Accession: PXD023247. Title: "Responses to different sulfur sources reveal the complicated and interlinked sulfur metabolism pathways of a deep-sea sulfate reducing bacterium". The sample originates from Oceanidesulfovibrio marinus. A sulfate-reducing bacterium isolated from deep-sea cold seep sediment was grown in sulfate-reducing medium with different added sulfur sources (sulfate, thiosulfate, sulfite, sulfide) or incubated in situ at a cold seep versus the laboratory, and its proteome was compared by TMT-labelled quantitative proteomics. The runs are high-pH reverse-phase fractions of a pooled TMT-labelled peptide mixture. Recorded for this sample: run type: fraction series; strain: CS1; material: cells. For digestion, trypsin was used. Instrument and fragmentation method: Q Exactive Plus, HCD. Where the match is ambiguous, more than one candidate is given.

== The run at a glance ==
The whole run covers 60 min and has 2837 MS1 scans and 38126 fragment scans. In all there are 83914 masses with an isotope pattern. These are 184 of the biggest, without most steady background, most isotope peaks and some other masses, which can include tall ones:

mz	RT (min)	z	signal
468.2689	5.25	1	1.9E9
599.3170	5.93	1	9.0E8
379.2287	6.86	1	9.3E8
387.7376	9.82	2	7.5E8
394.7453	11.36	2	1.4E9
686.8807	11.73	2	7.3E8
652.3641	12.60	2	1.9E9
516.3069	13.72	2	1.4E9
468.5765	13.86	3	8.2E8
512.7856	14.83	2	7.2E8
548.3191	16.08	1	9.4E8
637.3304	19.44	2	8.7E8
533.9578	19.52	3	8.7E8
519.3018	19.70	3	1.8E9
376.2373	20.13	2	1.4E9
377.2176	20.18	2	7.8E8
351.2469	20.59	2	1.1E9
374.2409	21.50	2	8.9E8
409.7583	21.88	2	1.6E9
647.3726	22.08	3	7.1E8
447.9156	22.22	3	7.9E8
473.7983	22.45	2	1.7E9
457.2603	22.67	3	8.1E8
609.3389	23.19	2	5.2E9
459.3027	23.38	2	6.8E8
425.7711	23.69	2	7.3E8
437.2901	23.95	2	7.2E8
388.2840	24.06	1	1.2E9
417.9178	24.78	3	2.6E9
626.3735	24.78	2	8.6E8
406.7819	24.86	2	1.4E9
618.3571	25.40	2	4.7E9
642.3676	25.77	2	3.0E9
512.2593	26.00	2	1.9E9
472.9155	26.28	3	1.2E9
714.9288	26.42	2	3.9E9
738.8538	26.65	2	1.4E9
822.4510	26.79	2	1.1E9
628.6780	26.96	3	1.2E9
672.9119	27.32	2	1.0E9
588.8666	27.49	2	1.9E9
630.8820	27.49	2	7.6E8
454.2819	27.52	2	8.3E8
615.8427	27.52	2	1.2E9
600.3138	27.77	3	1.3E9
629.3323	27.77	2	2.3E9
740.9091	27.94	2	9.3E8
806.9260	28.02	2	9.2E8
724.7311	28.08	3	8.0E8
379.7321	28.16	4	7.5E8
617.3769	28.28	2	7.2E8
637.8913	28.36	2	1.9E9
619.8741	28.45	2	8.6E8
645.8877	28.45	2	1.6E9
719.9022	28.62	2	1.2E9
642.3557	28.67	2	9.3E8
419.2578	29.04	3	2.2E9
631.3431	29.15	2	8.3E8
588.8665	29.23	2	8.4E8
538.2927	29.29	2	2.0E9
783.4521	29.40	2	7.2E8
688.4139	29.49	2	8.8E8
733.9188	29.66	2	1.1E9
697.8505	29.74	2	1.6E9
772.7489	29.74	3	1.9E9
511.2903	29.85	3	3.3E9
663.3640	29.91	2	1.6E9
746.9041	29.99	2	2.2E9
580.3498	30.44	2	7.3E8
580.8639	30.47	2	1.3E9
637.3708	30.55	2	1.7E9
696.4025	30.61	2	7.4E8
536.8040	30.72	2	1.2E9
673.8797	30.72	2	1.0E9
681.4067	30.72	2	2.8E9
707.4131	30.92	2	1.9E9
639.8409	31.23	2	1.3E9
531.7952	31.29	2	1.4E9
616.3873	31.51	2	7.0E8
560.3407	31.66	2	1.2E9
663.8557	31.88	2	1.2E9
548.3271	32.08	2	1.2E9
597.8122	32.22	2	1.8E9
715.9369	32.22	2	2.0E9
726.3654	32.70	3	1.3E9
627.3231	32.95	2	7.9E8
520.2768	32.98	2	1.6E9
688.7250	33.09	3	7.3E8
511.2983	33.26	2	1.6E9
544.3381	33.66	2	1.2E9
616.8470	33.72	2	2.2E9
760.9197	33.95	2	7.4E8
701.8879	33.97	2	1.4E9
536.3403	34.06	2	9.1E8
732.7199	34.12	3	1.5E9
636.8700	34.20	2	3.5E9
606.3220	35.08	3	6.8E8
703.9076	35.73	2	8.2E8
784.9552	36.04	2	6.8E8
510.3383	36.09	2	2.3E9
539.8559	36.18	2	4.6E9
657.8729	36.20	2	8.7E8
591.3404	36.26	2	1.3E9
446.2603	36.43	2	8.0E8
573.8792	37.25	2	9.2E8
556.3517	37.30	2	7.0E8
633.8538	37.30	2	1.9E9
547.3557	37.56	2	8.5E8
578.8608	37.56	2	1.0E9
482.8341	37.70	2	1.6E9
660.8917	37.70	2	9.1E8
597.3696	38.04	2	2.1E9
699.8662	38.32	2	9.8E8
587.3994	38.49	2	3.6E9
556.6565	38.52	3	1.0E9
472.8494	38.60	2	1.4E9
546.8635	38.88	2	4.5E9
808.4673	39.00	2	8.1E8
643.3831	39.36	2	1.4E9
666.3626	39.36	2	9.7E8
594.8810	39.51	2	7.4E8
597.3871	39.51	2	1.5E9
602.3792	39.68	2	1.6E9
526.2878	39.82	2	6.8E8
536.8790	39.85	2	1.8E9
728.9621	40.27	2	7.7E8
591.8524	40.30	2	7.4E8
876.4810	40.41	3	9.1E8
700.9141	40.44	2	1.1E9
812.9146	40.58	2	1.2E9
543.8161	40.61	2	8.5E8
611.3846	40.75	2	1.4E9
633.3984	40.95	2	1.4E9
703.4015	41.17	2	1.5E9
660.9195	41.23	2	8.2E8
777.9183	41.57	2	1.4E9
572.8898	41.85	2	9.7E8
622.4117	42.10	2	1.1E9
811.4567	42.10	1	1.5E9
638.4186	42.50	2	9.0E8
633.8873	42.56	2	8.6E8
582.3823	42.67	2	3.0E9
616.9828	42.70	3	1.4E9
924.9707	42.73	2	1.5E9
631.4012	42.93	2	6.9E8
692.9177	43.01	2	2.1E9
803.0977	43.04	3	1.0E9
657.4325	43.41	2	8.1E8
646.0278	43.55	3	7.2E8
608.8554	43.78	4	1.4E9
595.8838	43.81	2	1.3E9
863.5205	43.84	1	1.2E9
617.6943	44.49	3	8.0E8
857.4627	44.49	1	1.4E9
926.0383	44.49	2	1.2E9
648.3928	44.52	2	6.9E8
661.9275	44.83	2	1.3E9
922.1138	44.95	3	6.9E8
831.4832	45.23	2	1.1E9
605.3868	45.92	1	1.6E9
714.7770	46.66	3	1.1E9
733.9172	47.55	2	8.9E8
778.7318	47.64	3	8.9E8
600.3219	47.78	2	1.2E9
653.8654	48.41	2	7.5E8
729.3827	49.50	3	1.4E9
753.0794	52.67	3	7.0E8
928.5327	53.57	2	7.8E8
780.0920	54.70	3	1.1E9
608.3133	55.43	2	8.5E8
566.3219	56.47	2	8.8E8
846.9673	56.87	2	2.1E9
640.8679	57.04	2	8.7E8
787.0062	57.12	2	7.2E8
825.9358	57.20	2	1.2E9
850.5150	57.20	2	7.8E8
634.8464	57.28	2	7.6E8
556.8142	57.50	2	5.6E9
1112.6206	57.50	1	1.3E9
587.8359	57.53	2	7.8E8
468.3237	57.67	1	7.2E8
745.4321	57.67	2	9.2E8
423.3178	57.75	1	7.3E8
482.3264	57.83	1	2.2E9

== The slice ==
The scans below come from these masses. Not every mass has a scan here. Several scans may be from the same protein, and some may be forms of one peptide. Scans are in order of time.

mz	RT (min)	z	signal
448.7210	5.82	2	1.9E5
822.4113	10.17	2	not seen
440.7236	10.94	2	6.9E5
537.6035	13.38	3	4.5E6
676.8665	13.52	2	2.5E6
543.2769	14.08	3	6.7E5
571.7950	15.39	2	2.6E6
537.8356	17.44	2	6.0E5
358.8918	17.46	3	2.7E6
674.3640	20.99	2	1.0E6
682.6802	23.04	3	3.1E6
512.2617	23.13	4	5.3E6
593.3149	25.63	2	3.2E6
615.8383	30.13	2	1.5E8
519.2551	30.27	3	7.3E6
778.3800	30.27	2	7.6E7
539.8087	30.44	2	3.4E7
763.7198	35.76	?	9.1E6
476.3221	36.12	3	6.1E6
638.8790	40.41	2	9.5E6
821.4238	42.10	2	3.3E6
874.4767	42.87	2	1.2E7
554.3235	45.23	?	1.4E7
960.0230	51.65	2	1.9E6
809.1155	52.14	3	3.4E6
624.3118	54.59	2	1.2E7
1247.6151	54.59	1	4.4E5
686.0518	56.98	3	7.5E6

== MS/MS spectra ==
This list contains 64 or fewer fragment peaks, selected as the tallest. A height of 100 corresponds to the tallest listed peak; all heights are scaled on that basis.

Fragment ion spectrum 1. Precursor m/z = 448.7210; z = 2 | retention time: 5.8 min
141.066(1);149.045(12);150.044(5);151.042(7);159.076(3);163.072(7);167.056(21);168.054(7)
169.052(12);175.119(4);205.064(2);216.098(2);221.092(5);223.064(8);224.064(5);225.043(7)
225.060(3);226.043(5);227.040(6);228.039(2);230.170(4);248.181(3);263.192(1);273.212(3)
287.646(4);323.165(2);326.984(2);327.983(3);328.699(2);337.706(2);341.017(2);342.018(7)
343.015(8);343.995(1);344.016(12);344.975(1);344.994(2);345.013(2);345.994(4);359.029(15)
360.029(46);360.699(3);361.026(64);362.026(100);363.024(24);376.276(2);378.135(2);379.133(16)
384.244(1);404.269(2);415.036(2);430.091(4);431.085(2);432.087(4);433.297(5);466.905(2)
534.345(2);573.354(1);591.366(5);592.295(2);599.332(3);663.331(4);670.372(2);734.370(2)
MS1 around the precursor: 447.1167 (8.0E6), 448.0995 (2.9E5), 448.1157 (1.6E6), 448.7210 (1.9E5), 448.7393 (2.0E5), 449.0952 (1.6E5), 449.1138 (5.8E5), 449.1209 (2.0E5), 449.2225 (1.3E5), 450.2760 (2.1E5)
ID: [TMT6plex]-M[Oxidation]QSAASG
Match confidence: unlikely
Protein: sulfate adenylyltransferase (sat, A0A6P1ZKR7), if the peptide is right
Peaks accounted for: [(163.072, "y(2)"), (592.295, "b(3)"), (663.331, "b(4)"), (734.370, "b(5)"), (216.098, "y(3)-H2O"), (599.332, "b(4)-CH4SO"), (670.372, "b(5)-CH4SO"), (230.170, "intact tag")]

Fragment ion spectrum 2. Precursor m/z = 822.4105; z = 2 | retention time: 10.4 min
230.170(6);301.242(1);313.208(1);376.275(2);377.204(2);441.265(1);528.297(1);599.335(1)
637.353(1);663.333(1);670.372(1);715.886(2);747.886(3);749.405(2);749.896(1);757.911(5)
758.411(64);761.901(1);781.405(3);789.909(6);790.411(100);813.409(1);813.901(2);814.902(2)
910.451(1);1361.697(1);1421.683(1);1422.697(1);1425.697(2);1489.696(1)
ID: [TMT6plex]-M[Oxidation]QSAASGENM[Oxidation]K[TMT6plex]
Match confidence: probable
Protein: sulfate adenylyltransferase (sat, A0A6P1ZKR7)
Peaks accounted for: [(376.275, "y(1)"), (637.353, "y(3)"), (910.451, "y(6)"), (377.204, "b(1)"), (663.333, "b(4)"), (441.265, "b(2)-CH4SO"), (528.297, "b(3)-CH4SO"), (599.335, "b(4)-CH4SO"), (670.372, "b(5)-CH4SO"), (790.411, "precursor-CH4SO^2"), (813.409, "precursor-H2O^2"), (813.901, "precursor-NH3^2"), (230.170, "intact tag")]

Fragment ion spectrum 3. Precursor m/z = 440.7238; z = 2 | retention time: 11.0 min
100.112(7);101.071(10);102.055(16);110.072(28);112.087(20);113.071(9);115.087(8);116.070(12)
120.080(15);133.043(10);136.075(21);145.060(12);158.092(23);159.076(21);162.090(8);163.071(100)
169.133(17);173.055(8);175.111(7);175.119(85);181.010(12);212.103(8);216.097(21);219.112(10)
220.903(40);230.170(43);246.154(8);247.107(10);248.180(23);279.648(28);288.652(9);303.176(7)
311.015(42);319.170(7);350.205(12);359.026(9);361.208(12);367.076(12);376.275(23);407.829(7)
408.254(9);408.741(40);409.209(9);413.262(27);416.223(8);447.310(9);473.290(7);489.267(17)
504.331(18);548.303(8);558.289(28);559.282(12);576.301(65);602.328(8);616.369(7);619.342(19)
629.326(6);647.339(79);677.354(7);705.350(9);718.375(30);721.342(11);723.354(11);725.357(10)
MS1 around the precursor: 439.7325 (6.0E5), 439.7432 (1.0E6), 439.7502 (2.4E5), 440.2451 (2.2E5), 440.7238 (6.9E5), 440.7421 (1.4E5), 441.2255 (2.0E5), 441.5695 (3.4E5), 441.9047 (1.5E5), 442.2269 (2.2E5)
ID: [TMT6plex]-MQSAASG
Match confidence: probable
Protein: sulfate adenylyltransferase (sat, A0A6P1ZKR7)
Peaks accounted for: [(163.071, "y(2)"), (361.208, "b(1)"), (489.267, "b(2)"), (576.301, "b(3)"), (647.339, "b(4)"), (718.375, "b(5)"), (145.060, "y(2)-H2O"), (216.097, "y(3)-H2O"), (558.289, "b(3)-H2O"), (629.326, "b(4)-H2O"), (548.303, "a(3)"), (619.342, "a(4)"), (101.071, "imm(Q)"), (230.170, "intact tag")]

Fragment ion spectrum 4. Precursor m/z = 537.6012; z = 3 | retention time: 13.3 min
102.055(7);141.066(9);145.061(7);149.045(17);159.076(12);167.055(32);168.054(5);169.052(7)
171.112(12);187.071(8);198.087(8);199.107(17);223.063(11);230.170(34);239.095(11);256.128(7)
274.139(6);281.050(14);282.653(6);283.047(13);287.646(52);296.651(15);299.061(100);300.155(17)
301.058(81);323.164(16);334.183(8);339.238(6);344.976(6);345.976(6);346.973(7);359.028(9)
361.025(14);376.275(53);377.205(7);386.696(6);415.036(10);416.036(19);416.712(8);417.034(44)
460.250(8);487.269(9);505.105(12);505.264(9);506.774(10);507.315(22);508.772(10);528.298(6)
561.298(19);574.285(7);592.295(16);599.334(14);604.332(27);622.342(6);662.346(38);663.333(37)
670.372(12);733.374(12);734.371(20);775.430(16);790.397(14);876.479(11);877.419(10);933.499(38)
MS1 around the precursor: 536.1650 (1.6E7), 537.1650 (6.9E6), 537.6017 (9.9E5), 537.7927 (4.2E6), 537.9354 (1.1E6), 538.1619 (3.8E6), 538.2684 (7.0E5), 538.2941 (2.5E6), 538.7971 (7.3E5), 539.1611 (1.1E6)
Relative to scan 2, the neutral mass is about 33.02 Da lighter. Shared peaks include scan 2's b(1), b(4) and y(1). Shifted by that mass: that scan's y(3) to 604.332.
ID: [TMT6plex]-M[Oxidation]QSAASGEN[Ammonia-loss]MK[TMT6plex]
Match confidence: likely
Protein: sulfate adenylyltransferase (sat, A0A6P1ZKR7), if the peptide is right
Peaks accounted for: [(376.275, "y(1)"), (507.315, "y(2)"), (604.332, "y(3)"), (733.374, "y(4)"), (790.397, "y(5)"), (377.205, "b(1)"), (505.264, "b(2)"), (592.295, "b(3)"), (663.333, "b(4)"), (734.371, "b(5)"), (386.696, "y(5)-H2O^2"), (528.298, "b(3)-CH4SO"), (574.285, "b(3)-H2O"), (599.334, "b(4)-CH4SO"), (670.372, "b(5)-CH4SO"), (102.055, "imm(E)"), (230.170, "intact tag")]

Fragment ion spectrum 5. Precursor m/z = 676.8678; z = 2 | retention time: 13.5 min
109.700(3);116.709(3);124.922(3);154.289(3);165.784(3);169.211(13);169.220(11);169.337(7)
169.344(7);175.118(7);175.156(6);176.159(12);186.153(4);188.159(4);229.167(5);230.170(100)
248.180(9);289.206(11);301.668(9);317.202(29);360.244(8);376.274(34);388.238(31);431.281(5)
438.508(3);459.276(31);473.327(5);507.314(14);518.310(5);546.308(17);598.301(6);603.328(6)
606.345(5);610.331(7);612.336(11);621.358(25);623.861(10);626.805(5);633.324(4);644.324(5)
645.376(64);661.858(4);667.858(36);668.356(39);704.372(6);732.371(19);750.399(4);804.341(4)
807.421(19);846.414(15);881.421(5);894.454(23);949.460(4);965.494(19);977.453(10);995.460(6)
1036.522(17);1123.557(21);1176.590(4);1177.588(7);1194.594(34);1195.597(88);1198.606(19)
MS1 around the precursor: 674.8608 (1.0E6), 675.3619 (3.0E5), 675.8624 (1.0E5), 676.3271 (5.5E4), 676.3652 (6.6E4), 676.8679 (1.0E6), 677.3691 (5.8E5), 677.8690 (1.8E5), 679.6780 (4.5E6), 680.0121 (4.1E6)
ID: [TMT6plex]-SAASGENMK[TMT6plex]
Match confidence: confident
Protein: sulfate adenylyltransferase (sat, A0A6P1ZKR7)
Peaks accounted for: [(376.274, "y(1)"), (507.314, "y(2)"), (621.358, "y(3)"), (750.399, "y(4)"), (807.421, "y(5)"), (894.454, "y(6)"), (965.494, "y(7)"), (1036.522, "y(8)"), (317.202, "b(1)"), (388.238, "b(2)"), (459.276, "b(3)"), (546.308, "b(4)"), (603.328, "b(5)"), (732.371, "b(6)"), (846.414, "b(7)"), (977.453, "b(8)"), (289.206, "a(1)"), (360.244, "a(2)"), (431.281, "a(3)"), (518.310, "a(4)"), (704.372, "a(6)"), (949.460, "a(8)"), (667.858, "precursor-H2O^2"), (668.356, "precursor-NH3^2"), (230.170, "intact tag")]

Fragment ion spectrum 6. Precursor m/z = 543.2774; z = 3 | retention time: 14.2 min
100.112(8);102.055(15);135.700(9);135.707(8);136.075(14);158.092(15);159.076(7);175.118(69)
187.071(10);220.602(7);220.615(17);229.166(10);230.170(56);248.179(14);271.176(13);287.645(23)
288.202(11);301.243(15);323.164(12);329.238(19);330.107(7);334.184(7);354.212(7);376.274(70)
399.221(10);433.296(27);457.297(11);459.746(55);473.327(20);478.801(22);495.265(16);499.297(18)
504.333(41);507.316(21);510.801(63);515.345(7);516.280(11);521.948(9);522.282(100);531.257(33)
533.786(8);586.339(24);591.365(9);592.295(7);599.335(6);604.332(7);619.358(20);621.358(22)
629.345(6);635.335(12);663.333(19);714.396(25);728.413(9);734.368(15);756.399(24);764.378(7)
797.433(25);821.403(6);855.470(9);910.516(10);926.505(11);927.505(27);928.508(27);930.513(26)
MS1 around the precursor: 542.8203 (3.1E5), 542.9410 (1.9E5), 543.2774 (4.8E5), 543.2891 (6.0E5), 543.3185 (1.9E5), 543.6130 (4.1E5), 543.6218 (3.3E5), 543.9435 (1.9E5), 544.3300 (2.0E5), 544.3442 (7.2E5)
Compared with scan 2, this peptide measures about 16.00 Da lighter. The peaks in common include that scan's b(4) and y(1). Shifted by that mass: that scan's y(3) to 621.358.
ID: [TMT6plex]-M[Oxidation]QSAASGENMK[TMT6plex]
Match confidence: probable
Protein: sulfate adenylyltransferase (sat, A0A6P1ZKR7)
Peaks accounted for: [(376.274, "y(1)"), (507.316, "y(2)"), (621.358, "y(3)"), (592.295, "b(3)"), (663.333, "b(4)"), (734.368, "b(5)"), (821.403, "b(6)"), (604.332, "y(3)-NH3"), (599.335, "b(4)-CH4SO"), (635.335, "a(4)"), (102.055, "imm(E)"), (230.170, "intact tag")]

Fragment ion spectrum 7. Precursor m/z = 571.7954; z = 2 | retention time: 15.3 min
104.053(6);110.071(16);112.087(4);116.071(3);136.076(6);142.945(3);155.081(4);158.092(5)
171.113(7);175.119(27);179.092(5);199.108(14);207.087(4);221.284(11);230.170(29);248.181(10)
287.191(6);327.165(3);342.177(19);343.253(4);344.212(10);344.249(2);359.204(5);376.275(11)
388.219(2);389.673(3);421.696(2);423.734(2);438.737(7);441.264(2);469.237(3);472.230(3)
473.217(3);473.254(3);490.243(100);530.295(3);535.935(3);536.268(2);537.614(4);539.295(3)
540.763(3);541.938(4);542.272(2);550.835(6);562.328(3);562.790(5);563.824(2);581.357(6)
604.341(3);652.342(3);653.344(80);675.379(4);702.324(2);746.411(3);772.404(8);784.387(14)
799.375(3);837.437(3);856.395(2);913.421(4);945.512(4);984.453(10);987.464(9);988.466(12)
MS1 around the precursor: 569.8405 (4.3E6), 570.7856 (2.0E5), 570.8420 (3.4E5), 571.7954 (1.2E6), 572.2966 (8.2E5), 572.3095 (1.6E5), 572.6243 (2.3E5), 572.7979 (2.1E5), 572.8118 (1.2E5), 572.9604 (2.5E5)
ID: [TMT6plex]-GGPPDMPSR
Match confidence: confident
Protein: Uncharacterized protein (E8L03_12355, A0ABX6NGB9)
Peaks accounted for: [(175.119, "y(1)"), (359.204, "y(3)"), (490.243, "y(4)"), (702.324, "y(6)"), (799.375, "y(7)"), (856.395, "y(8)"), (287.191, "b(1)"), (344.212, "b(2)"), (441.264, "b(3)"), (653.344, "b(5)"), (784.387, "b(6)"), (158.092, "y(1)-NH3"), (342.177, "y(3)-NH3"), (472.230, "y(4)-H2O"), (473.217, "y(4)-NH3"), (562.790, "precursor-H2O^2"), (155.081, "int(GP)"), (104.053, "imm(M)"), (112.087, "imm(R-NH3)"), (230.170, "intact tag")]

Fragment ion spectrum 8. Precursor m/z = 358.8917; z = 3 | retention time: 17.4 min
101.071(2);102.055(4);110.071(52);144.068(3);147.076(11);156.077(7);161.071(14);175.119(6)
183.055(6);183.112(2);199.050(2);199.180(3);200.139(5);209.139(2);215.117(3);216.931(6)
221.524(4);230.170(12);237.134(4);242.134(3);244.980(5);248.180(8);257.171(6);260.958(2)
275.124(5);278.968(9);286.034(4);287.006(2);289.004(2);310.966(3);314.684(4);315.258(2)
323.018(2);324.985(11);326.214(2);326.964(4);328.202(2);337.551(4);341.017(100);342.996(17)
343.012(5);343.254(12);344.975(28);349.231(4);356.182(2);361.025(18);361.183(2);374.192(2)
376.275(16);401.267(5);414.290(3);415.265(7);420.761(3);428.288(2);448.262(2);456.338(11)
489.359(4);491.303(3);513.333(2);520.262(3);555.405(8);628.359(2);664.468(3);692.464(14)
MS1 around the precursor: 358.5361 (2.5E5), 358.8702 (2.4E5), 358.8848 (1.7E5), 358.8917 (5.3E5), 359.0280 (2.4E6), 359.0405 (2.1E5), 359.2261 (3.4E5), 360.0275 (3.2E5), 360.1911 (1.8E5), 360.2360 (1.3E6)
ID: [TMT6plex]-LIVHHVQ
Match confidence: confident
Protein: Uncharacterized protein (E8L03_12355, A0ABX6NGB9)
Peaks accounted for: [(147.076, "y(1)"), (520.262, "y(4)"), (343.254, "b(1)"), (456.338, "b(2)"), (555.405, "b(3)"), (692.464, "b(4)"), (415.265, "b(5)^2"), (315.258, "a(1)"), (664.468, "a(4)"), (374.192, "int(VHH)"), (101.071, "imm(Q)"), (110.071, "imm(H)"), (230.170, "intact tag")]

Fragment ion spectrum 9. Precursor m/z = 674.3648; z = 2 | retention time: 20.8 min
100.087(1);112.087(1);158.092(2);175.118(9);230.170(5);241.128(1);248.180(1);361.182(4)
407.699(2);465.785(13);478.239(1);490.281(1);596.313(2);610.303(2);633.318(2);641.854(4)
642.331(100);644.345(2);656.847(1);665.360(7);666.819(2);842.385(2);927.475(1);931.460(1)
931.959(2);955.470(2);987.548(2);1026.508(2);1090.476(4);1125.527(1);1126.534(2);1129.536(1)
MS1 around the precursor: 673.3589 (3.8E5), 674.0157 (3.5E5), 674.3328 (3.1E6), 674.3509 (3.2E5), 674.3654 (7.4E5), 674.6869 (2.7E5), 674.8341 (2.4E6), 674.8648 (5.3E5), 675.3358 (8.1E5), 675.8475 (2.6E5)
ID: [TMT6plex]-EFLRPDGER
Match confidence: unlikely
Protein: histidine kinase (E8L03_08735, A0ABX6NHC4), if the peptide is right
Peaks accounted for: [(175.118, "y(1)"), (361.182, "y(3)"), (987.548, "b(6)"), (158.092, "y(1)-NH3"), (665.360, "precursor-H2O^2"), (112.087, "imm(R-NH3)"), (230.170, "intact tag")]

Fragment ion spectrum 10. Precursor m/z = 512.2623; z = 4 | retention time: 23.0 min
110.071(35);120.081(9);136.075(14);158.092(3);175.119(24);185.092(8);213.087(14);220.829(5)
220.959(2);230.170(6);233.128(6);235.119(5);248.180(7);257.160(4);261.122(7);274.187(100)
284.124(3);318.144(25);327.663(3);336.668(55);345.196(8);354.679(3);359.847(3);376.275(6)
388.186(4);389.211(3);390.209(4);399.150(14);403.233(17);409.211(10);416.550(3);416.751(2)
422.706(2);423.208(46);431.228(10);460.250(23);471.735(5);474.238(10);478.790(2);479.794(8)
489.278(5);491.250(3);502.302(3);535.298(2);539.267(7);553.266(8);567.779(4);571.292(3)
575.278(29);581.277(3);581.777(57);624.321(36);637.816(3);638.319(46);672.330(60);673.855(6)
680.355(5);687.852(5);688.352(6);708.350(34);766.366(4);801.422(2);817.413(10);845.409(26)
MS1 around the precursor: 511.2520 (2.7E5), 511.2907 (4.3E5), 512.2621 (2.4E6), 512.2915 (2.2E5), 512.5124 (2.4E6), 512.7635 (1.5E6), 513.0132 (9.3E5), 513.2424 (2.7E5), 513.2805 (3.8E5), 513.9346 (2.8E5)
ID: [TMT6plex]-DEPHHPYGLVPDADVR
Match confidence: confident
Protein: Anaerobic glycerol-3-phosphate dehydrogenase subunit B (E8L03_18760, A0ABX6NN02)
Peaks accounted for: [(175.119, "y(1)"), (274.187, "y(2)"), (389.211, "y(3)"), (460.250, "y(4)"), (575.278, "y(5)"), (672.330, "y(6)"), (336.668, "y(6)^2"), (345.196, "b(1)"), (474.238, "b(2)"), (571.292, "b(3)"), (708.350, "b(4)"), (354.679, "b(4)^2"), (845.409, "b(5)"), (423.208, "b(5)^2"), (471.735, "b(6)^2"), (553.266, "b(7)^2"), (581.777, "b(8)^2"), (388.186, "b(8)^3"), (638.319, "b(9)^2"), (687.852, "b(10)^2"), (491.250, "b(11)^3"), (158.092, "y(1)-NH3"), (257.160, "y(2)-NH3"), (327.663, "y(6)-H2O^2"), (680.355, "a(4)"), (817.413, "a(5)"), (185.092, "int(PD-CO)"), (213.087, "int(PD)"), (233.128, "int(PY-CO)"), (235.119, "int(PH)"), (261.122, "int(PY)"), (284.124, "int(PDA)"), (318.144, "int(PYG)"), (399.150, "int(PDAD)"), (431.228, "int(PYGL)"), (110.071, "imm(H)"), (136.075, "imm(Y)"), (230.170, "intact tag"), (688.352, "b(10)^2 isotope")]

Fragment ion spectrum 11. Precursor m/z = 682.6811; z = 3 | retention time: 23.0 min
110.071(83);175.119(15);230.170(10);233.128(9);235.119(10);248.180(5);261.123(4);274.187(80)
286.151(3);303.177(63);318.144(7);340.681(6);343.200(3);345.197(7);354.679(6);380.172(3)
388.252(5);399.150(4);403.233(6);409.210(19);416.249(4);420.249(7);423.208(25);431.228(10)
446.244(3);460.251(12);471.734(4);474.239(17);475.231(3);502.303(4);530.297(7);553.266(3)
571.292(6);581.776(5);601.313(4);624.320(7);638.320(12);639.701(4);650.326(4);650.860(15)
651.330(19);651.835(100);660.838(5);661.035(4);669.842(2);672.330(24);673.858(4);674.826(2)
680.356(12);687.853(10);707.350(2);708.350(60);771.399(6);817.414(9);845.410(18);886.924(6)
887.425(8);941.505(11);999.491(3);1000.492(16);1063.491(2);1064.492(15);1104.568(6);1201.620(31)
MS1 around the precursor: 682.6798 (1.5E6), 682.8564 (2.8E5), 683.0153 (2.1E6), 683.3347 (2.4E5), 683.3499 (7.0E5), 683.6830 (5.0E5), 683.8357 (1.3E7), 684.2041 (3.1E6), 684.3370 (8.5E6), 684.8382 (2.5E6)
Same neutral mass as scan 10, at another charge and at about the same time. Recurring here: scan 10's b(7)^2, b(8)^2, b(9)^2, b(10)^2, y(1), y(2), y(4) and y(6).
ID: [TMT6plex]-DEPHHPYGLVPDADVR
Match confidence: confident
Protein: Anaerobic glycerol-3-phosphate dehydrogenase subunit B (E8L03_18760, A0ABX6NN02)
Peaks accounted for: [(175.119, "y(1)"), (274.187, "y(2)"), (460.251, "y(4)"), (672.330, "y(6)"), (771.399, "y(7)"), (941.505, "y(9)"), (1104.568, "y(10)"), (1201.620, "y(11)"), (601.313, "y(11)^2"), (669.842, "y(12)^2"), (345.197, "b(1)"), (474.239, "b(2)"), (571.292, "b(3)"), (708.350, "b(4)"), (354.679, "b(4)^2"), (845.410, "b(5)"), (423.208, "b(5)^2"), (471.734, "b(6)^2"), (553.266, "b(7)^2"), (581.776, "b(8)^2"), (638.320, "b(9)^2"), (687.853, "b(10)^2"), (886.924, "b(14)^2"), (660.838, "y(12)-H2O^2"), (446.244, "a(2)"), (680.356, "a(4)"), (817.414, "a(5)"), (233.128, "int(PY-CO)"), (235.119, "int(PH)"), (261.123, "int(PY)"), (318.144, "int(PYG)"), (399.150, "int(PDAD)"), (431.228, "int(PYGL)"), (530.297, "int(PYGLV)"), (110.071, "imm(H)"), (230.170, "intact tag"), (887.425, "b(14)^2 isotope")]

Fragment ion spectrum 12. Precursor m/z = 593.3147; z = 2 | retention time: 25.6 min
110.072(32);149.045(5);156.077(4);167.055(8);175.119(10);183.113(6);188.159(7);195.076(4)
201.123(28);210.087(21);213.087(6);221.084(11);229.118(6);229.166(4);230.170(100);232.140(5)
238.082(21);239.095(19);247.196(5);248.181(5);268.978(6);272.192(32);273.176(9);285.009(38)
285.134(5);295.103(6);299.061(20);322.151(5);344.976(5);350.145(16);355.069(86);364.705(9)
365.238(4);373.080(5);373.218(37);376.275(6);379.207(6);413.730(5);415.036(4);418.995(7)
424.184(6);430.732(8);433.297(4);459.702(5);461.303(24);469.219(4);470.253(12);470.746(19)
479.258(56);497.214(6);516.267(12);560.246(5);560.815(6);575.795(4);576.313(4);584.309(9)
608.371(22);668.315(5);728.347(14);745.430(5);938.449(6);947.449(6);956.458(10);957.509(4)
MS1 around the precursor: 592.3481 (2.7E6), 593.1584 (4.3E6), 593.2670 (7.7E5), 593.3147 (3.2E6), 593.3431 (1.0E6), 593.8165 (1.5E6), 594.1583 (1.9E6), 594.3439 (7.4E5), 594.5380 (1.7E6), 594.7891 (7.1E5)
ID: [TMT6plex]-EVPDHFGR
Match confidence: likely
Protein: sulfate adenylyltransferase (sat, A0A6P1ZKR7), if the peptide is right
Peaks accounted for: [(175.119, "y(1)"), (232.140, "y(2)"), (379.207, "y(3)"), (516.267, "y(4)"), (728.347, "y(6)"), (584.309, "precursor-H2O^2"), (110.072, "imm(H)"), (230.170, "intact tag")]

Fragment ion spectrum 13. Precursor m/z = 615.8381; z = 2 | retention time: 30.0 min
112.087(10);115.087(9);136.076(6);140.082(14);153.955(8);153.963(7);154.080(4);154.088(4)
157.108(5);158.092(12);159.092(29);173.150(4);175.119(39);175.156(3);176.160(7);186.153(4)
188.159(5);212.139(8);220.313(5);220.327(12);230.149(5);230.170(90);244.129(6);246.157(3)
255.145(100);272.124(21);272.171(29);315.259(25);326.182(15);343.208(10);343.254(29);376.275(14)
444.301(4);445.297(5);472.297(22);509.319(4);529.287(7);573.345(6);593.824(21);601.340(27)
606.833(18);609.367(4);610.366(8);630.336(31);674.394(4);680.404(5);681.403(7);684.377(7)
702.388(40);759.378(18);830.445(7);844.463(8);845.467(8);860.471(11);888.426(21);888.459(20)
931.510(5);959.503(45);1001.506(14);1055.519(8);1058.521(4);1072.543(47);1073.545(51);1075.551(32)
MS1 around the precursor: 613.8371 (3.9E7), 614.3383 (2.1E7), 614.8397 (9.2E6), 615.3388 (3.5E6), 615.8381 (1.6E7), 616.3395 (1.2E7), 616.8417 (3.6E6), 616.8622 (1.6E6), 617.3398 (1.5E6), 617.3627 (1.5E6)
ID: [TMT6plex]-IEETWAPR
Match confidence: confident
Protein: Cupin domain-containing protein (DQK91_14155, A0A6P1ZG01)
Peaks accounted for: [(175.119, "y(1)"), (272.171, "y(2)"), (343.208, "y(3)"), (529.287, "y(4)"), (630.336, "y(5)"), (759.378, "y(6)"), (888.426, "y(7)"), (343.254, "b(1)"), (472.297, "b(2)"), (601.340, "b(3)"), (702.388, "b(4)"), (888.459, "b(5)"), (959.503, "b(6)"), (157.108, "y(1)-H2O"), (158.092, "y(1)-NH3"), (255.145, "y(2)-NH3"), (326.182, "y(3)-NH3"), (684.377, "b(4)-H2O"), (315.259, "a(1)"), (444.301, "a(2)"), (573.345, "a(3)"), (674.394, "a(4)"), (860.471, "a(5)"), (931.510, "a(6)"), (606.833, "precursor-H2O^2"), (112.087, "imm(R-NH3)"), (159.092, "imm(W)"), (230.170, "intact tag")]

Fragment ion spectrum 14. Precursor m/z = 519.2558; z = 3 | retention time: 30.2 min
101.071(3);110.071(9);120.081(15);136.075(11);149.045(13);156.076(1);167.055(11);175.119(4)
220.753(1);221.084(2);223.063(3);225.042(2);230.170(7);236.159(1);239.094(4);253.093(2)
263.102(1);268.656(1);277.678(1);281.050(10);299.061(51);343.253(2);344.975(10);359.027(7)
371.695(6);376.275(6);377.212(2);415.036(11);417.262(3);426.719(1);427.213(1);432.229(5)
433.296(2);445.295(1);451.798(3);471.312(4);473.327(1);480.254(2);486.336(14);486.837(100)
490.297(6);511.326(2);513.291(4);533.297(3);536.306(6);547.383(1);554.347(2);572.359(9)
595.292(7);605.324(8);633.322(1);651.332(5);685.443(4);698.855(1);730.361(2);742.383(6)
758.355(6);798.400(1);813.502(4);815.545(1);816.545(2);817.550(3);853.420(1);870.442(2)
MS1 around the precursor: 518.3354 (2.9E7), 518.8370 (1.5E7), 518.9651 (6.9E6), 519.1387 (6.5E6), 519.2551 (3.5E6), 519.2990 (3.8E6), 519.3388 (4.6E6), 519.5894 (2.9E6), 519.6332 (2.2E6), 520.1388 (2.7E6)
ID: [TMT6plex]-SDYYFDC[Carbamidomethyl]K[TMT6plex]
Match confidence: confident
Protein: Orotate phosphoribosyltransferase (pyrE, A0A6P1ZJH1)
Peaks accounted for: [(376.275, "y(1)"), (536.306, "y(2)"), (268.656, "y(2)^2"), (651.332, "y(3)"), (798.400, "y(4)"), (432.229, "b(2)"), (595.292, "b(3)"), (758.355, "b(4)"), (633.322, "y(3)-H2O"), (730.361, "a(4)"), (120.081, "imm(F)"), (136.075, "imm(Y)"), (230.170, "intact tag")]
Further peaks fit a co-eluting peptide: [TMT6plex]-LQTLQHDLTTR (3+), giving y(1) 175.119, y(3) 377.212, b(2) 471.312, y(4) 490.297, b(3) 572.359, y(5) 605.324, b(4) 685.443, y(6) 742.383, b(5) 813.502, y(7) 870.442

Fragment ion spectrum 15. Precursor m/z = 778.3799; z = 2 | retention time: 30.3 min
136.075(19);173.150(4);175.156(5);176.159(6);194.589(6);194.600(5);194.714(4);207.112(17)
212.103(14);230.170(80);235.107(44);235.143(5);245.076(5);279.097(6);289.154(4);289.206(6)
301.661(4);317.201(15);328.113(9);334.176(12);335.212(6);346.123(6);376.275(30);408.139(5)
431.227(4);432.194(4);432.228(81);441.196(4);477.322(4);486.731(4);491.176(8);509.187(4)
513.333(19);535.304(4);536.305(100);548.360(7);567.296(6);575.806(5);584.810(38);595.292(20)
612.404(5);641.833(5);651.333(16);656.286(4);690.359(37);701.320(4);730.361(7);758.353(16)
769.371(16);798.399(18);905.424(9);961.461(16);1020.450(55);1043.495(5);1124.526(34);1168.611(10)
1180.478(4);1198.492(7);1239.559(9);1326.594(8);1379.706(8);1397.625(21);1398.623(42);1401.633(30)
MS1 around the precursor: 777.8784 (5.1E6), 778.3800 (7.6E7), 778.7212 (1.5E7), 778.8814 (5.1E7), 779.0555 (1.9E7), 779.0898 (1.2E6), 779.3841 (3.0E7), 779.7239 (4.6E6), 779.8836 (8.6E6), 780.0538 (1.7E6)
Same neutral mass as scan 14, in a different charge state and at about the same time. Shared peaks include scan 14's b(2), b(3), b(4), y(1), y(2), y(3) and y(4).
ID: [TMT6plex]-SDYYFDC[Carbamidomethyl]K[TMT6plex]
Match confidence: confident
Protein: Orotate phosphoribosyltransferase (pyrE, A0A6P1ZJH1)
Peaks accounted for: [(376.275, "y(1)"), (536.305, "y(2)"), (651.333, "y(3)"), (798.399, "y(4)"), (961.461, "y(5)"), (1124.526, "y(6)"), (1239.559, "y(7)"), (317.201, "b(1)"), (432.228, "b(2)"), (595.292, "b(3)"), (758.353, "b(4)"), (905.424, "b(5)"), (1020.450, "b(6)"), (1180.478, "b(7)"), (289.206, "a(1)"), (567.296, "a(3)"), (730.361, "a(4)"), (769.371, "precursor-H2O^2"), (279.097, "int(DY)"), (136.075, "imm(Y)"), (230.170, "intact tag")]

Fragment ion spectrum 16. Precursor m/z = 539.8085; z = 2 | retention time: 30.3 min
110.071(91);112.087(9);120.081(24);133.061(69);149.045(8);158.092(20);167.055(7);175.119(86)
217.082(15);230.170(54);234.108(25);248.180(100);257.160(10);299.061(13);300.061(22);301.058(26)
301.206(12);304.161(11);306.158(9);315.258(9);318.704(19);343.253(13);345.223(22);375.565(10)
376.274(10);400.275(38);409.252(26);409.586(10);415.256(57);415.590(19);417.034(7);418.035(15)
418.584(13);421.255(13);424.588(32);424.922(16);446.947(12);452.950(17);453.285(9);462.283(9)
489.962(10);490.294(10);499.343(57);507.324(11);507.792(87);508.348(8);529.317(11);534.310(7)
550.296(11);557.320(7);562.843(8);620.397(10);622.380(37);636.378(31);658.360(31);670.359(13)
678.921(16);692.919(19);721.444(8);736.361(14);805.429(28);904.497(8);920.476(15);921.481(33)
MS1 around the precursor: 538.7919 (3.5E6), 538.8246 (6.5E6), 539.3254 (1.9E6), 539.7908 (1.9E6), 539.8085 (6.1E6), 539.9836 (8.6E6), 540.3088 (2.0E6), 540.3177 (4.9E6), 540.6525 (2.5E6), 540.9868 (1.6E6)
ID: [TMT6plex]-LEGEFVR
Match confidence: probable
Protein: Cupin domain-containing protein (DQK91_14155, A0A6P1ZG01)
Peaks accounted for: [(175.119, "y(1)"), (421.255, "y(3)"), (550.296, "y(4)"), (304.161, "y(5)^2"), (736.361, "y(6)"), (343.253, "b(1)"), (529.317, "b(3)"), (658.360, "b(4)"), (805.429, "b(5)"), (904.497, "b(6)"), (158.092, "y(1)-NH3"), (257.160, "y(2)-NH3"), (315.258, "a(1)"), (112.087, "imm(R-NH3)"), (120.081, "imm(F)"), (230.170, "intact tag")]

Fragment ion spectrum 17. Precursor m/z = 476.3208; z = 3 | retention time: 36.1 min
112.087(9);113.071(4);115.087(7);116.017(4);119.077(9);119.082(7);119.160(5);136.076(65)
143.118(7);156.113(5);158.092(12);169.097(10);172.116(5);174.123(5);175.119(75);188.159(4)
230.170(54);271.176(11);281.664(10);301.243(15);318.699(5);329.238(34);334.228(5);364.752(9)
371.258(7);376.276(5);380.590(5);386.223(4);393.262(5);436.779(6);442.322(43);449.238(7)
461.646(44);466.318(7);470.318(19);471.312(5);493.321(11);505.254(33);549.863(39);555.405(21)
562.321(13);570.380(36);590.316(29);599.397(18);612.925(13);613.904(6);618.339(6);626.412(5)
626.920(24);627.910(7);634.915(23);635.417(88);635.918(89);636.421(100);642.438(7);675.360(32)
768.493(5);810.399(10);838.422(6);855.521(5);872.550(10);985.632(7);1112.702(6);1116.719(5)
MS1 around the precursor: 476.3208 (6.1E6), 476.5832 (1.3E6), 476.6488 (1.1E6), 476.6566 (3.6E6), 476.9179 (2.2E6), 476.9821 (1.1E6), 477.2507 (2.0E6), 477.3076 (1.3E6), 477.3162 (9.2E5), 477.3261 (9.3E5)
ID: [TMT6plex]-VILSGT[Dehydrated]K[TMT6plex]LR
Match confidence: probable
Protein: sulfate adenylyltransferase (sat, A0A6P1ZKR7)
Peaks accounted for: [(175.119, "y(1)"), (364.752, "y(4)^2"), (393.262, "y(5)^2"), (872.550, "y(6)"), (436.779, "y(6)^2"), (985.632, "y(7)"), (493.321, "y(7)^2"), (549.863, "y(8)^2"), (329.238, "b(1)"), (442.322, "b(2)"), (555.405, "b(3)"), (642.438, "b(4)"), (570.380, "b(7)^2"), (626.920, "b(8)^2"), (158.092, "y(1)-NH3"), (271.176, "y(2)-NH3"), (768.493, "y(5)-NH3"), (855.521, "y(6)-NH3"), (301.243, "a(1)"), (470.318, "precursor-H2O^3"), (112.087, "imm(R-NH3)"), (230.170, "intact tag")]

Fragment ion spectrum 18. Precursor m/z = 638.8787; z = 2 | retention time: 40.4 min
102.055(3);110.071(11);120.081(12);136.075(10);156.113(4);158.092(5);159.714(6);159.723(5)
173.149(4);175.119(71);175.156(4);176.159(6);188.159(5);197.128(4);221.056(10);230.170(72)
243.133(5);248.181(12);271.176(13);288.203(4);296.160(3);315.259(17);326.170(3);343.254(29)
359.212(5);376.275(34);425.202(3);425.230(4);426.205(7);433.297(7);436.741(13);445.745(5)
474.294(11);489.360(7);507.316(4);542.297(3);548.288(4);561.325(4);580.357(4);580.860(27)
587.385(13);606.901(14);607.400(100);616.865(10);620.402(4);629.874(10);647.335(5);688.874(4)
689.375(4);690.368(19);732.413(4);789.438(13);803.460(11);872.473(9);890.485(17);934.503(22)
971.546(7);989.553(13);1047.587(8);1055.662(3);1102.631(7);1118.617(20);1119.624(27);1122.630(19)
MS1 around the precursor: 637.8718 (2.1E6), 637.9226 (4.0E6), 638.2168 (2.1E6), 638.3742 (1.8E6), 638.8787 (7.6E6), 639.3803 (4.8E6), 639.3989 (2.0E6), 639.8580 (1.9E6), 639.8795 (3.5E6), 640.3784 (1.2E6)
ID: [TMT6plex]-LMSEVTVIR
Match confidence: confident
Protein: Protein-glutamate methylesterase/protein-glutamine glutaminase (cheB, A0ABX6NEQ0)
Peaks accounted for: [(175.119, "y(1)"), (288.203, "y(2)"), (587.385, "y(5)"), (803.460, "y(7)"), (934.503, "y(8)"), (343.254, "b(1)"), (474.294, "b(2)"), (561.325, "b(3)"), (690.368, "b(4)"), (789.438, "b(5)"), (890.485, "b(6)"), (989.553, "b(7)"), (1102.631, "b(8)"), (158.092, "y(1)-NH3"), (271.176, "y(2)-NH3"), (872.473, "b(6)-H2O"), (971.546, "b(7)-H2O"), (315.259, "a(1)"), (629.874, "precursor-H2O^2"), (102.055, "imm(E)"), (230.170, "intact tag")]

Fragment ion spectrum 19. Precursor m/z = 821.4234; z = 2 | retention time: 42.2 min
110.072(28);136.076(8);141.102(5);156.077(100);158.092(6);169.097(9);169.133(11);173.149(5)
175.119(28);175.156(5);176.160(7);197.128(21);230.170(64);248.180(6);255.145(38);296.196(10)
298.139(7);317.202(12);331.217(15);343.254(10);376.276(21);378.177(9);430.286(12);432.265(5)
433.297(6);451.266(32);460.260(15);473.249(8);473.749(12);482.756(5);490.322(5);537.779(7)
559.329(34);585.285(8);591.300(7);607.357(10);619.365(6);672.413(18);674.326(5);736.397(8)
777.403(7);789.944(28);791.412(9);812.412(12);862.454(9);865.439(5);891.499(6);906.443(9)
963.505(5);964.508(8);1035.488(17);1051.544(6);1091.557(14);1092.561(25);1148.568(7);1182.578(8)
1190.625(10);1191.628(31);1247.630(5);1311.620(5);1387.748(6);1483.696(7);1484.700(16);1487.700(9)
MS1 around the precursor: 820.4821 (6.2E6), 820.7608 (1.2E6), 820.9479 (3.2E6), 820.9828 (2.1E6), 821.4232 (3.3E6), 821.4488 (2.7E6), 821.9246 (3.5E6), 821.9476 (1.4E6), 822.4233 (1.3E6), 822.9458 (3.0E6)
ID: [TMT6plex]-TEMSVEELVGYR
Match confidence: confident
Protein: histidine kinase (E8L03_08735, A0ABX6NHC4)
Peaks accounted for: [(175.119, "y(1)"), (607.357, "y(5)"), (736.397, "y(6)"), (865.439, "y(7)"), (964.508, "y(8)"), (482.756, "y(8)^2"), (1051.544, "y(9)"), (1182.578, "y(10)"), (1311.620, "y(11)"), (331.217, "b(1)"), (460.260, "b(2)"), (591.300, "b(3)"), (777.403, "b(5)"), (906.443, "b(6)"), (1035.488, "b(7)"), (1148.568, "b(8)"), (1247.630, "b(9)"), (158.092, "y(1)-NH3"), (378.177, "y(3)-NH3"), (473.749, "y(8)-H2O^2"), (432.265, "a(2)"), (812.412, "precursor-H2O^2"), (136.076, "imm(Y)"), (230.170, "intact tag")]

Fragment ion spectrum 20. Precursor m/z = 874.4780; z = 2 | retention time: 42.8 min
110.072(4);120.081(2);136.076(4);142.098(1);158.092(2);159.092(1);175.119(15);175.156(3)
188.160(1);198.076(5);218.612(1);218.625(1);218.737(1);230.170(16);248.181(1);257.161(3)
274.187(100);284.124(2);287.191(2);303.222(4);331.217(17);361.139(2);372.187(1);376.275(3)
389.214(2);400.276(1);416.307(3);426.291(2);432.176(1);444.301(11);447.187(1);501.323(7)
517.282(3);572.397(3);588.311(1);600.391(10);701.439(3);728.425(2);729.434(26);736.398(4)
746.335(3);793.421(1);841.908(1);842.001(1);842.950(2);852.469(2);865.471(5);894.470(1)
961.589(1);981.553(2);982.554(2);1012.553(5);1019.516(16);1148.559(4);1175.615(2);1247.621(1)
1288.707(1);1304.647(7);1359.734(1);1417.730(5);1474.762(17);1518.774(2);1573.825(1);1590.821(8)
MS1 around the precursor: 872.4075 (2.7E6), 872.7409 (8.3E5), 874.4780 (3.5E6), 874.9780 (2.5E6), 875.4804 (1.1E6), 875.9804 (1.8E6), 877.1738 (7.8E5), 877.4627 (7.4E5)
ID: [TMT6plex]-TIGVEPGEYLADVR
Match confidence: confident
Protein: Uncharacterized protein (DQK91_08555, A0A6P1ZJ59)
Peaks accounted for: [(175.119, "y(1)"), (274.187, "y(2)"), (389.214, "y(3)"), (736.398, "y(6)"), (1019.516, "y(9)"), (1148.559, "y(10)"), (1247.621, "y(11)"), (1304.647, "y(12)"), (1417.730, "y(13)"), (331.217, "b(1)"), (444.301, "b(2)"), (501.323, "b(3)"), (600.391, "b(4)"), (729.434, "b(5)"), (1012.553, "b(8)"), (1175.615, "b(9)"), (1288.707, "b(10)"), (1359.734, "b(11)"), (1474.762, "b(12)"), (1573.825, "b(13)"), (158.092, "y(1)-NH3"), (257.161, "y(2)-NH3"), (372.187, "y(3)-NH3"), (426.291, "b(2)-H2O"), (303.222, "a(1)"), (416.307, "a(2)"), (572.397, "a(4)"), (701.439, "a(5)"), (865.471, "precursor-H2O^2"), (284.124, "int(EPG)"), (447.187, "int(PGEY)"), (136.076, "imm(Y)"), (230.170, "intact tag")]

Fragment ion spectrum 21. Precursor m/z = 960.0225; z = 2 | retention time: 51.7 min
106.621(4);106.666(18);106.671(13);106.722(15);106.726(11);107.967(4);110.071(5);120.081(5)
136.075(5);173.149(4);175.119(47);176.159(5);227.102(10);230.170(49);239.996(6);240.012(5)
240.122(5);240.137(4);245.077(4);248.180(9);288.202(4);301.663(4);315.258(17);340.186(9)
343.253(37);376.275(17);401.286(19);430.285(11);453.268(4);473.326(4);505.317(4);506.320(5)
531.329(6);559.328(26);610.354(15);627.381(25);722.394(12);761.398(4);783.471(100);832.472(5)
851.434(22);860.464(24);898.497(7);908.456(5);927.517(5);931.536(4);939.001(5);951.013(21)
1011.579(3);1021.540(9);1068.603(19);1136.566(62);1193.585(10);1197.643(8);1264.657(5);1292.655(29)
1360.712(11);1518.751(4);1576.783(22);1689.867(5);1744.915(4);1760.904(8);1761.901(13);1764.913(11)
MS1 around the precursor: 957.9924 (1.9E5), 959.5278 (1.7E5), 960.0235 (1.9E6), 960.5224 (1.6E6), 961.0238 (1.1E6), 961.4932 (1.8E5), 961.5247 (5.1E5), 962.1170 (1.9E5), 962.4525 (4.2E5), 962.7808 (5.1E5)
ID: [TMT6plex]-LSEYEGLDGVPELLR
Match confidence: confident
Protein: Uncharacterized protein (E8L03_12355, A0ABX6NGB9)
Peaks accounted for: [(175.119, "y(1)"), (288.202, "y(2)"), (401.286, "y(3)"), (627.381, "y(5)"), (783.471, "y(7)"), (898.497, "y(8)"), (1011.579, "y(9)"), (1068.603, "y(10)"), (1197.643, "y(11)"), (1360.712, "y(12)"), (1576.783, "y(14)"), (343.253, "b(1)"), (430.285, "b(2)"), (559.328, "b(3)"), (722.394, "b(4)"), (851.434, "b(5)"), (908.456, "b(6)"), (1021.540, "b(7)"), (1136.566, "b(8)"), (1193.585, "b(9)"), (1292.655, "b(10)"), (1518.751, "b(12)"), (1744.915, "b(14)"), (610.354, "y(5)-NH3"), (315.258, "a(1)"), (531.329, "a(3)"), (1264.657, "a(10)"), (951.013, "precursor-H2O^2"), (227.102, "int(PE)"), (340.186, "int(PEL)"), (453.268, "int(PELL)"), (136.075, "imm(Y)"), (230.170, "intact tag")]

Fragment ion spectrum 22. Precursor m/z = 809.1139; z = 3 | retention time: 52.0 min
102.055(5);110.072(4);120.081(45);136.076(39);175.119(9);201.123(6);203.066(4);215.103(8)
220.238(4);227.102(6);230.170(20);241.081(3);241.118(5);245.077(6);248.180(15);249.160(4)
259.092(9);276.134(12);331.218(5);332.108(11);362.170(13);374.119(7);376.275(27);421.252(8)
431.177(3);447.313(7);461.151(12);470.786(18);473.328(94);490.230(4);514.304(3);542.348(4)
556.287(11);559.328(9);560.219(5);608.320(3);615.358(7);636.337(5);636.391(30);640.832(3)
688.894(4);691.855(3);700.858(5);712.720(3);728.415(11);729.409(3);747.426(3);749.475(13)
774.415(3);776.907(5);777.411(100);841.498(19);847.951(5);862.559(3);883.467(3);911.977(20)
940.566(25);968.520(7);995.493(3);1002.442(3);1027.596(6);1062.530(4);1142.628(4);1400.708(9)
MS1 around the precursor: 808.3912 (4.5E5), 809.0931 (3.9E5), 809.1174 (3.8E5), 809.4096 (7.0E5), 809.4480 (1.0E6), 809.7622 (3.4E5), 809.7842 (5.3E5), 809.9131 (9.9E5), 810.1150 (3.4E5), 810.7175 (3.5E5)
ID: [TMT6plex]-ALQGEIVSDEEYLLYPK[TMT6plex]
Match confidence: confident
Protein: histidine kinase (E8L03_08735, A0ABX6NHC4)
Peaks accounted for: [(376.275, "y(1)"), (473.328, "y(2)"), (636.391, "y(3)"), (749.475, "y(4)"), (862.559, "y(5)"), (542.348, "b(3)"), (728.415, "b(5)"), (841.498, "b(6)"), (940.566, "b(7)"), (1027.596, "b(8)"), (1142.628, "b(9)"), (1400.708, "b(11)"), (332.108, "int(SDE)"), (374.119, "int(DEE)"), (431.177, "int(VSDE)"), (461.151, "int(SDEE)"), (102.055, "imm(E)"), (136.076, "imm(Y)"), (230.170, "intact tag")]

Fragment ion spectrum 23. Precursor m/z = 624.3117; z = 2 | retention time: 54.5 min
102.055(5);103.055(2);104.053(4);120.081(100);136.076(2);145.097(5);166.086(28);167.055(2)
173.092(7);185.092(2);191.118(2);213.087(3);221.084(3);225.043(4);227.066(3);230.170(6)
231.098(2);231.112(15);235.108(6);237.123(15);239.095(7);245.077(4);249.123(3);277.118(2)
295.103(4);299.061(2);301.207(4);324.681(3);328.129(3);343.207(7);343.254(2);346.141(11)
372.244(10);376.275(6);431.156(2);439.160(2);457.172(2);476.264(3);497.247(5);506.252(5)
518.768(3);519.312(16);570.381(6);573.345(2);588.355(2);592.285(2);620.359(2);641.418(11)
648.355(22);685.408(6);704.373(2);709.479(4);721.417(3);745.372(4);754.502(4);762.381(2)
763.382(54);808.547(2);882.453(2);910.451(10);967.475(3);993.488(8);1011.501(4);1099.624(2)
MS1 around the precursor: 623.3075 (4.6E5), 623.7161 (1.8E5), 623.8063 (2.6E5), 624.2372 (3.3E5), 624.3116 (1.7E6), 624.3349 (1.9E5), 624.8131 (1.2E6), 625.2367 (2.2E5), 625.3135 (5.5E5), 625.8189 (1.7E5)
ID: [TMT6plex]-AAFEDFTAF
Match confidence: confident
Protein: Anaerobic glycerol-3-phosphate dehydrogenase subunit B (E8L03_18760, A0ABX6NN02)
Peaks accounted for: [(166.086, "y(1)"), (237.123, "y(2)"), (301.207, "b(1)"), (372.244, "b(2)"), (519.312, "b(3)"), (648.355, "b(4)"), (763.382, "b(5)"), (910.451, "b(6)"), (1011.501, "b(7)"), (745.372, "b(5)-H2O"), (993.488, "b(7)-H2O"), (620.359, "a(4)"), (882.453, "a(6)"), (145.097, "int(TA-CO)"), (173.092, "int(TA)"), (227.066, "int(ED-H2O)"), (231.112, "int(FT-H2O)"), (245.077, "int(ED)"), (249.123, "int(FT)"), (277.118, "int(FE)"), (102.055, "imm(E)"), (120.081, "imm(F)"), (230.170, "intact tag")]

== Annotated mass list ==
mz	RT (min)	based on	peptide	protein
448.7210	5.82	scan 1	[TMT6plex]-M[Oxidation]QSAASG (only a guess)	sat, if the peptide is right
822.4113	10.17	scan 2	[TMT6plex]-M[Oxidation]QSAASGENM[Oxidation]K[TMT6plex]	sat
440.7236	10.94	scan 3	[TMT6plex]-MQSAASG	sat
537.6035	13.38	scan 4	[TMT6plex]-M[Oxidation]QSAASGEN[Ammonia-loss]MK[TMT6plex] (uncertain)	sat, if the peptide is right
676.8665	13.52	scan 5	[TMT6plex]-SAASGENMK[TMT6plex]	sat
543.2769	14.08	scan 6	[TMT6plex]-M[Oxidation]QSAASGENMK[TMT6plex]	sat
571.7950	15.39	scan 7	[TMT6plex]-GGPPDMPSR	Uncharacterized protein (A0ABX6NGB9)
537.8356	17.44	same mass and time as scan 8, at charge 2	[TMT6plex]-LIVHHVQ	Uncharacterized protein (A0ABX6NGB9)
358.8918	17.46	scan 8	[TMT6plex]-LIVHHVQ	Uncharacterized protein (A0ABX6NGB9)
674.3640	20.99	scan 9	[TMT6plex]-EFLRPDGER (only a guess)	histidine kinase (A0ABX6NHC4), if the peptide is right
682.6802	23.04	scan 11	[TMT6plex]-DEPHHPYGLVPDADVR	Anaerobic glycerol-3-phosphate dehydrogenase subunit B (A0ABX6NN02)
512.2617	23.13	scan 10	[TMT6plex]-DEPHHPYGLVPDADVR	Anaerobic glycerol-3-phosphate dehydrogenase subunit B (A0ABX6NN02)
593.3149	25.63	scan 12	[TMT6plex]-EVPDHFGR (uncertain)	sat, if the peptide is right
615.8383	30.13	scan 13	[TMT6plex]-IEETWAPR	Cupin domain-containing protein (A0A6P1ZG01)
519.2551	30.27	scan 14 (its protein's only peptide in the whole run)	[TMT6plex]-SDYYFDC[Carbamidomethyl]K[TMT6plex]	pyrE (rests on one peptide)
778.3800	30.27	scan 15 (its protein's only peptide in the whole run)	[TMT6plex]-SDYYFDC[Carbamidomethyl]K[TMT6plex]	pyrE (rests on one peptide)
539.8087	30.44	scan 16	[TMT6plex]-LEGEFVR	Cupin domain-containing protein (A0A6P1ZG01)
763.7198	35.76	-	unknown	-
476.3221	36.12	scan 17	[TMT6plex]-VILSGT[Dehydrated]K[TMT6plex]LR	sat
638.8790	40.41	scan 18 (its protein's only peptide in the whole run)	[TMT6plex]-LMSEVTVIR	cheB (rests on one peptide)
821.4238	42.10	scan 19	[TMT6plex]-TEMSVEELVGYR	histidine kinase (A0ABX6NHC4)
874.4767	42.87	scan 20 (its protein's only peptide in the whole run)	[TMT6plex]-TIGVEPGEYLADVR	Uncharacterized protein (A0A6P1ZJ59) (rests on one peptide)
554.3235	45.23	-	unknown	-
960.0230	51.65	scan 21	[TMT6plex]-LSEYEGLDGVPELLR	Uncharacterized protein (A0ABX6NGB9)
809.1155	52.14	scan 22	[TMT6plex]-ALQGEIVSDEEYLLYPK[TMT6plex]	histidine kinase (A0ABX6NHC4)
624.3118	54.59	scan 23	[TMT6plex]-AAFEDFTAF	Anaerobic glycerol-3-phosphate dehydrogenase subunit B (A0ABX6NN02)
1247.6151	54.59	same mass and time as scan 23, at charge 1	[TMT6plex]-AAFEDFTAF	Anaerobic glycerol-3-phosphate dehydrogenase subunit B (A0ABX6NN02)
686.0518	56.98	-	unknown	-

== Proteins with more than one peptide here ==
- Scans 2, 3, 5, 6 and 17: 4 peptides of sulfate adenylyltransferase (sat, A0A6P1ZKR7). These scans cover residues 373-381 and 418-428 of its 428 residues. Scans 1, 4 and 12 may belong here too.
- Scans 7, 8 and 21: 3 peptides of Uncharacterized protein (E8L03_12355, A0ABX6NGB9). These scans cover residues 109-132 and 459-465 of its 465 residues.
- Scans 10, 11 and 23: 2 peptides of Anaerobic glycerol-3-phosphate dehydrogenase subunit B (E8L03_18760, A0ABX6NN02). These scans cover residues 75-99 of its 445 residues.
- Scans 13 and 16: 2 peptides of Cupin domain-containing protein (DQK91_14155, A0A6P1ZG01). These scans cover residues 13-20 and 35-41 of its 118 residues.
- Scans 19 and 22: 2 peptides of histidine kinase (E8L03_08735, A0ABX6NHC4). These scans cover residues 1154-1182 of its 1874 residues. Scan 9 may belong here too.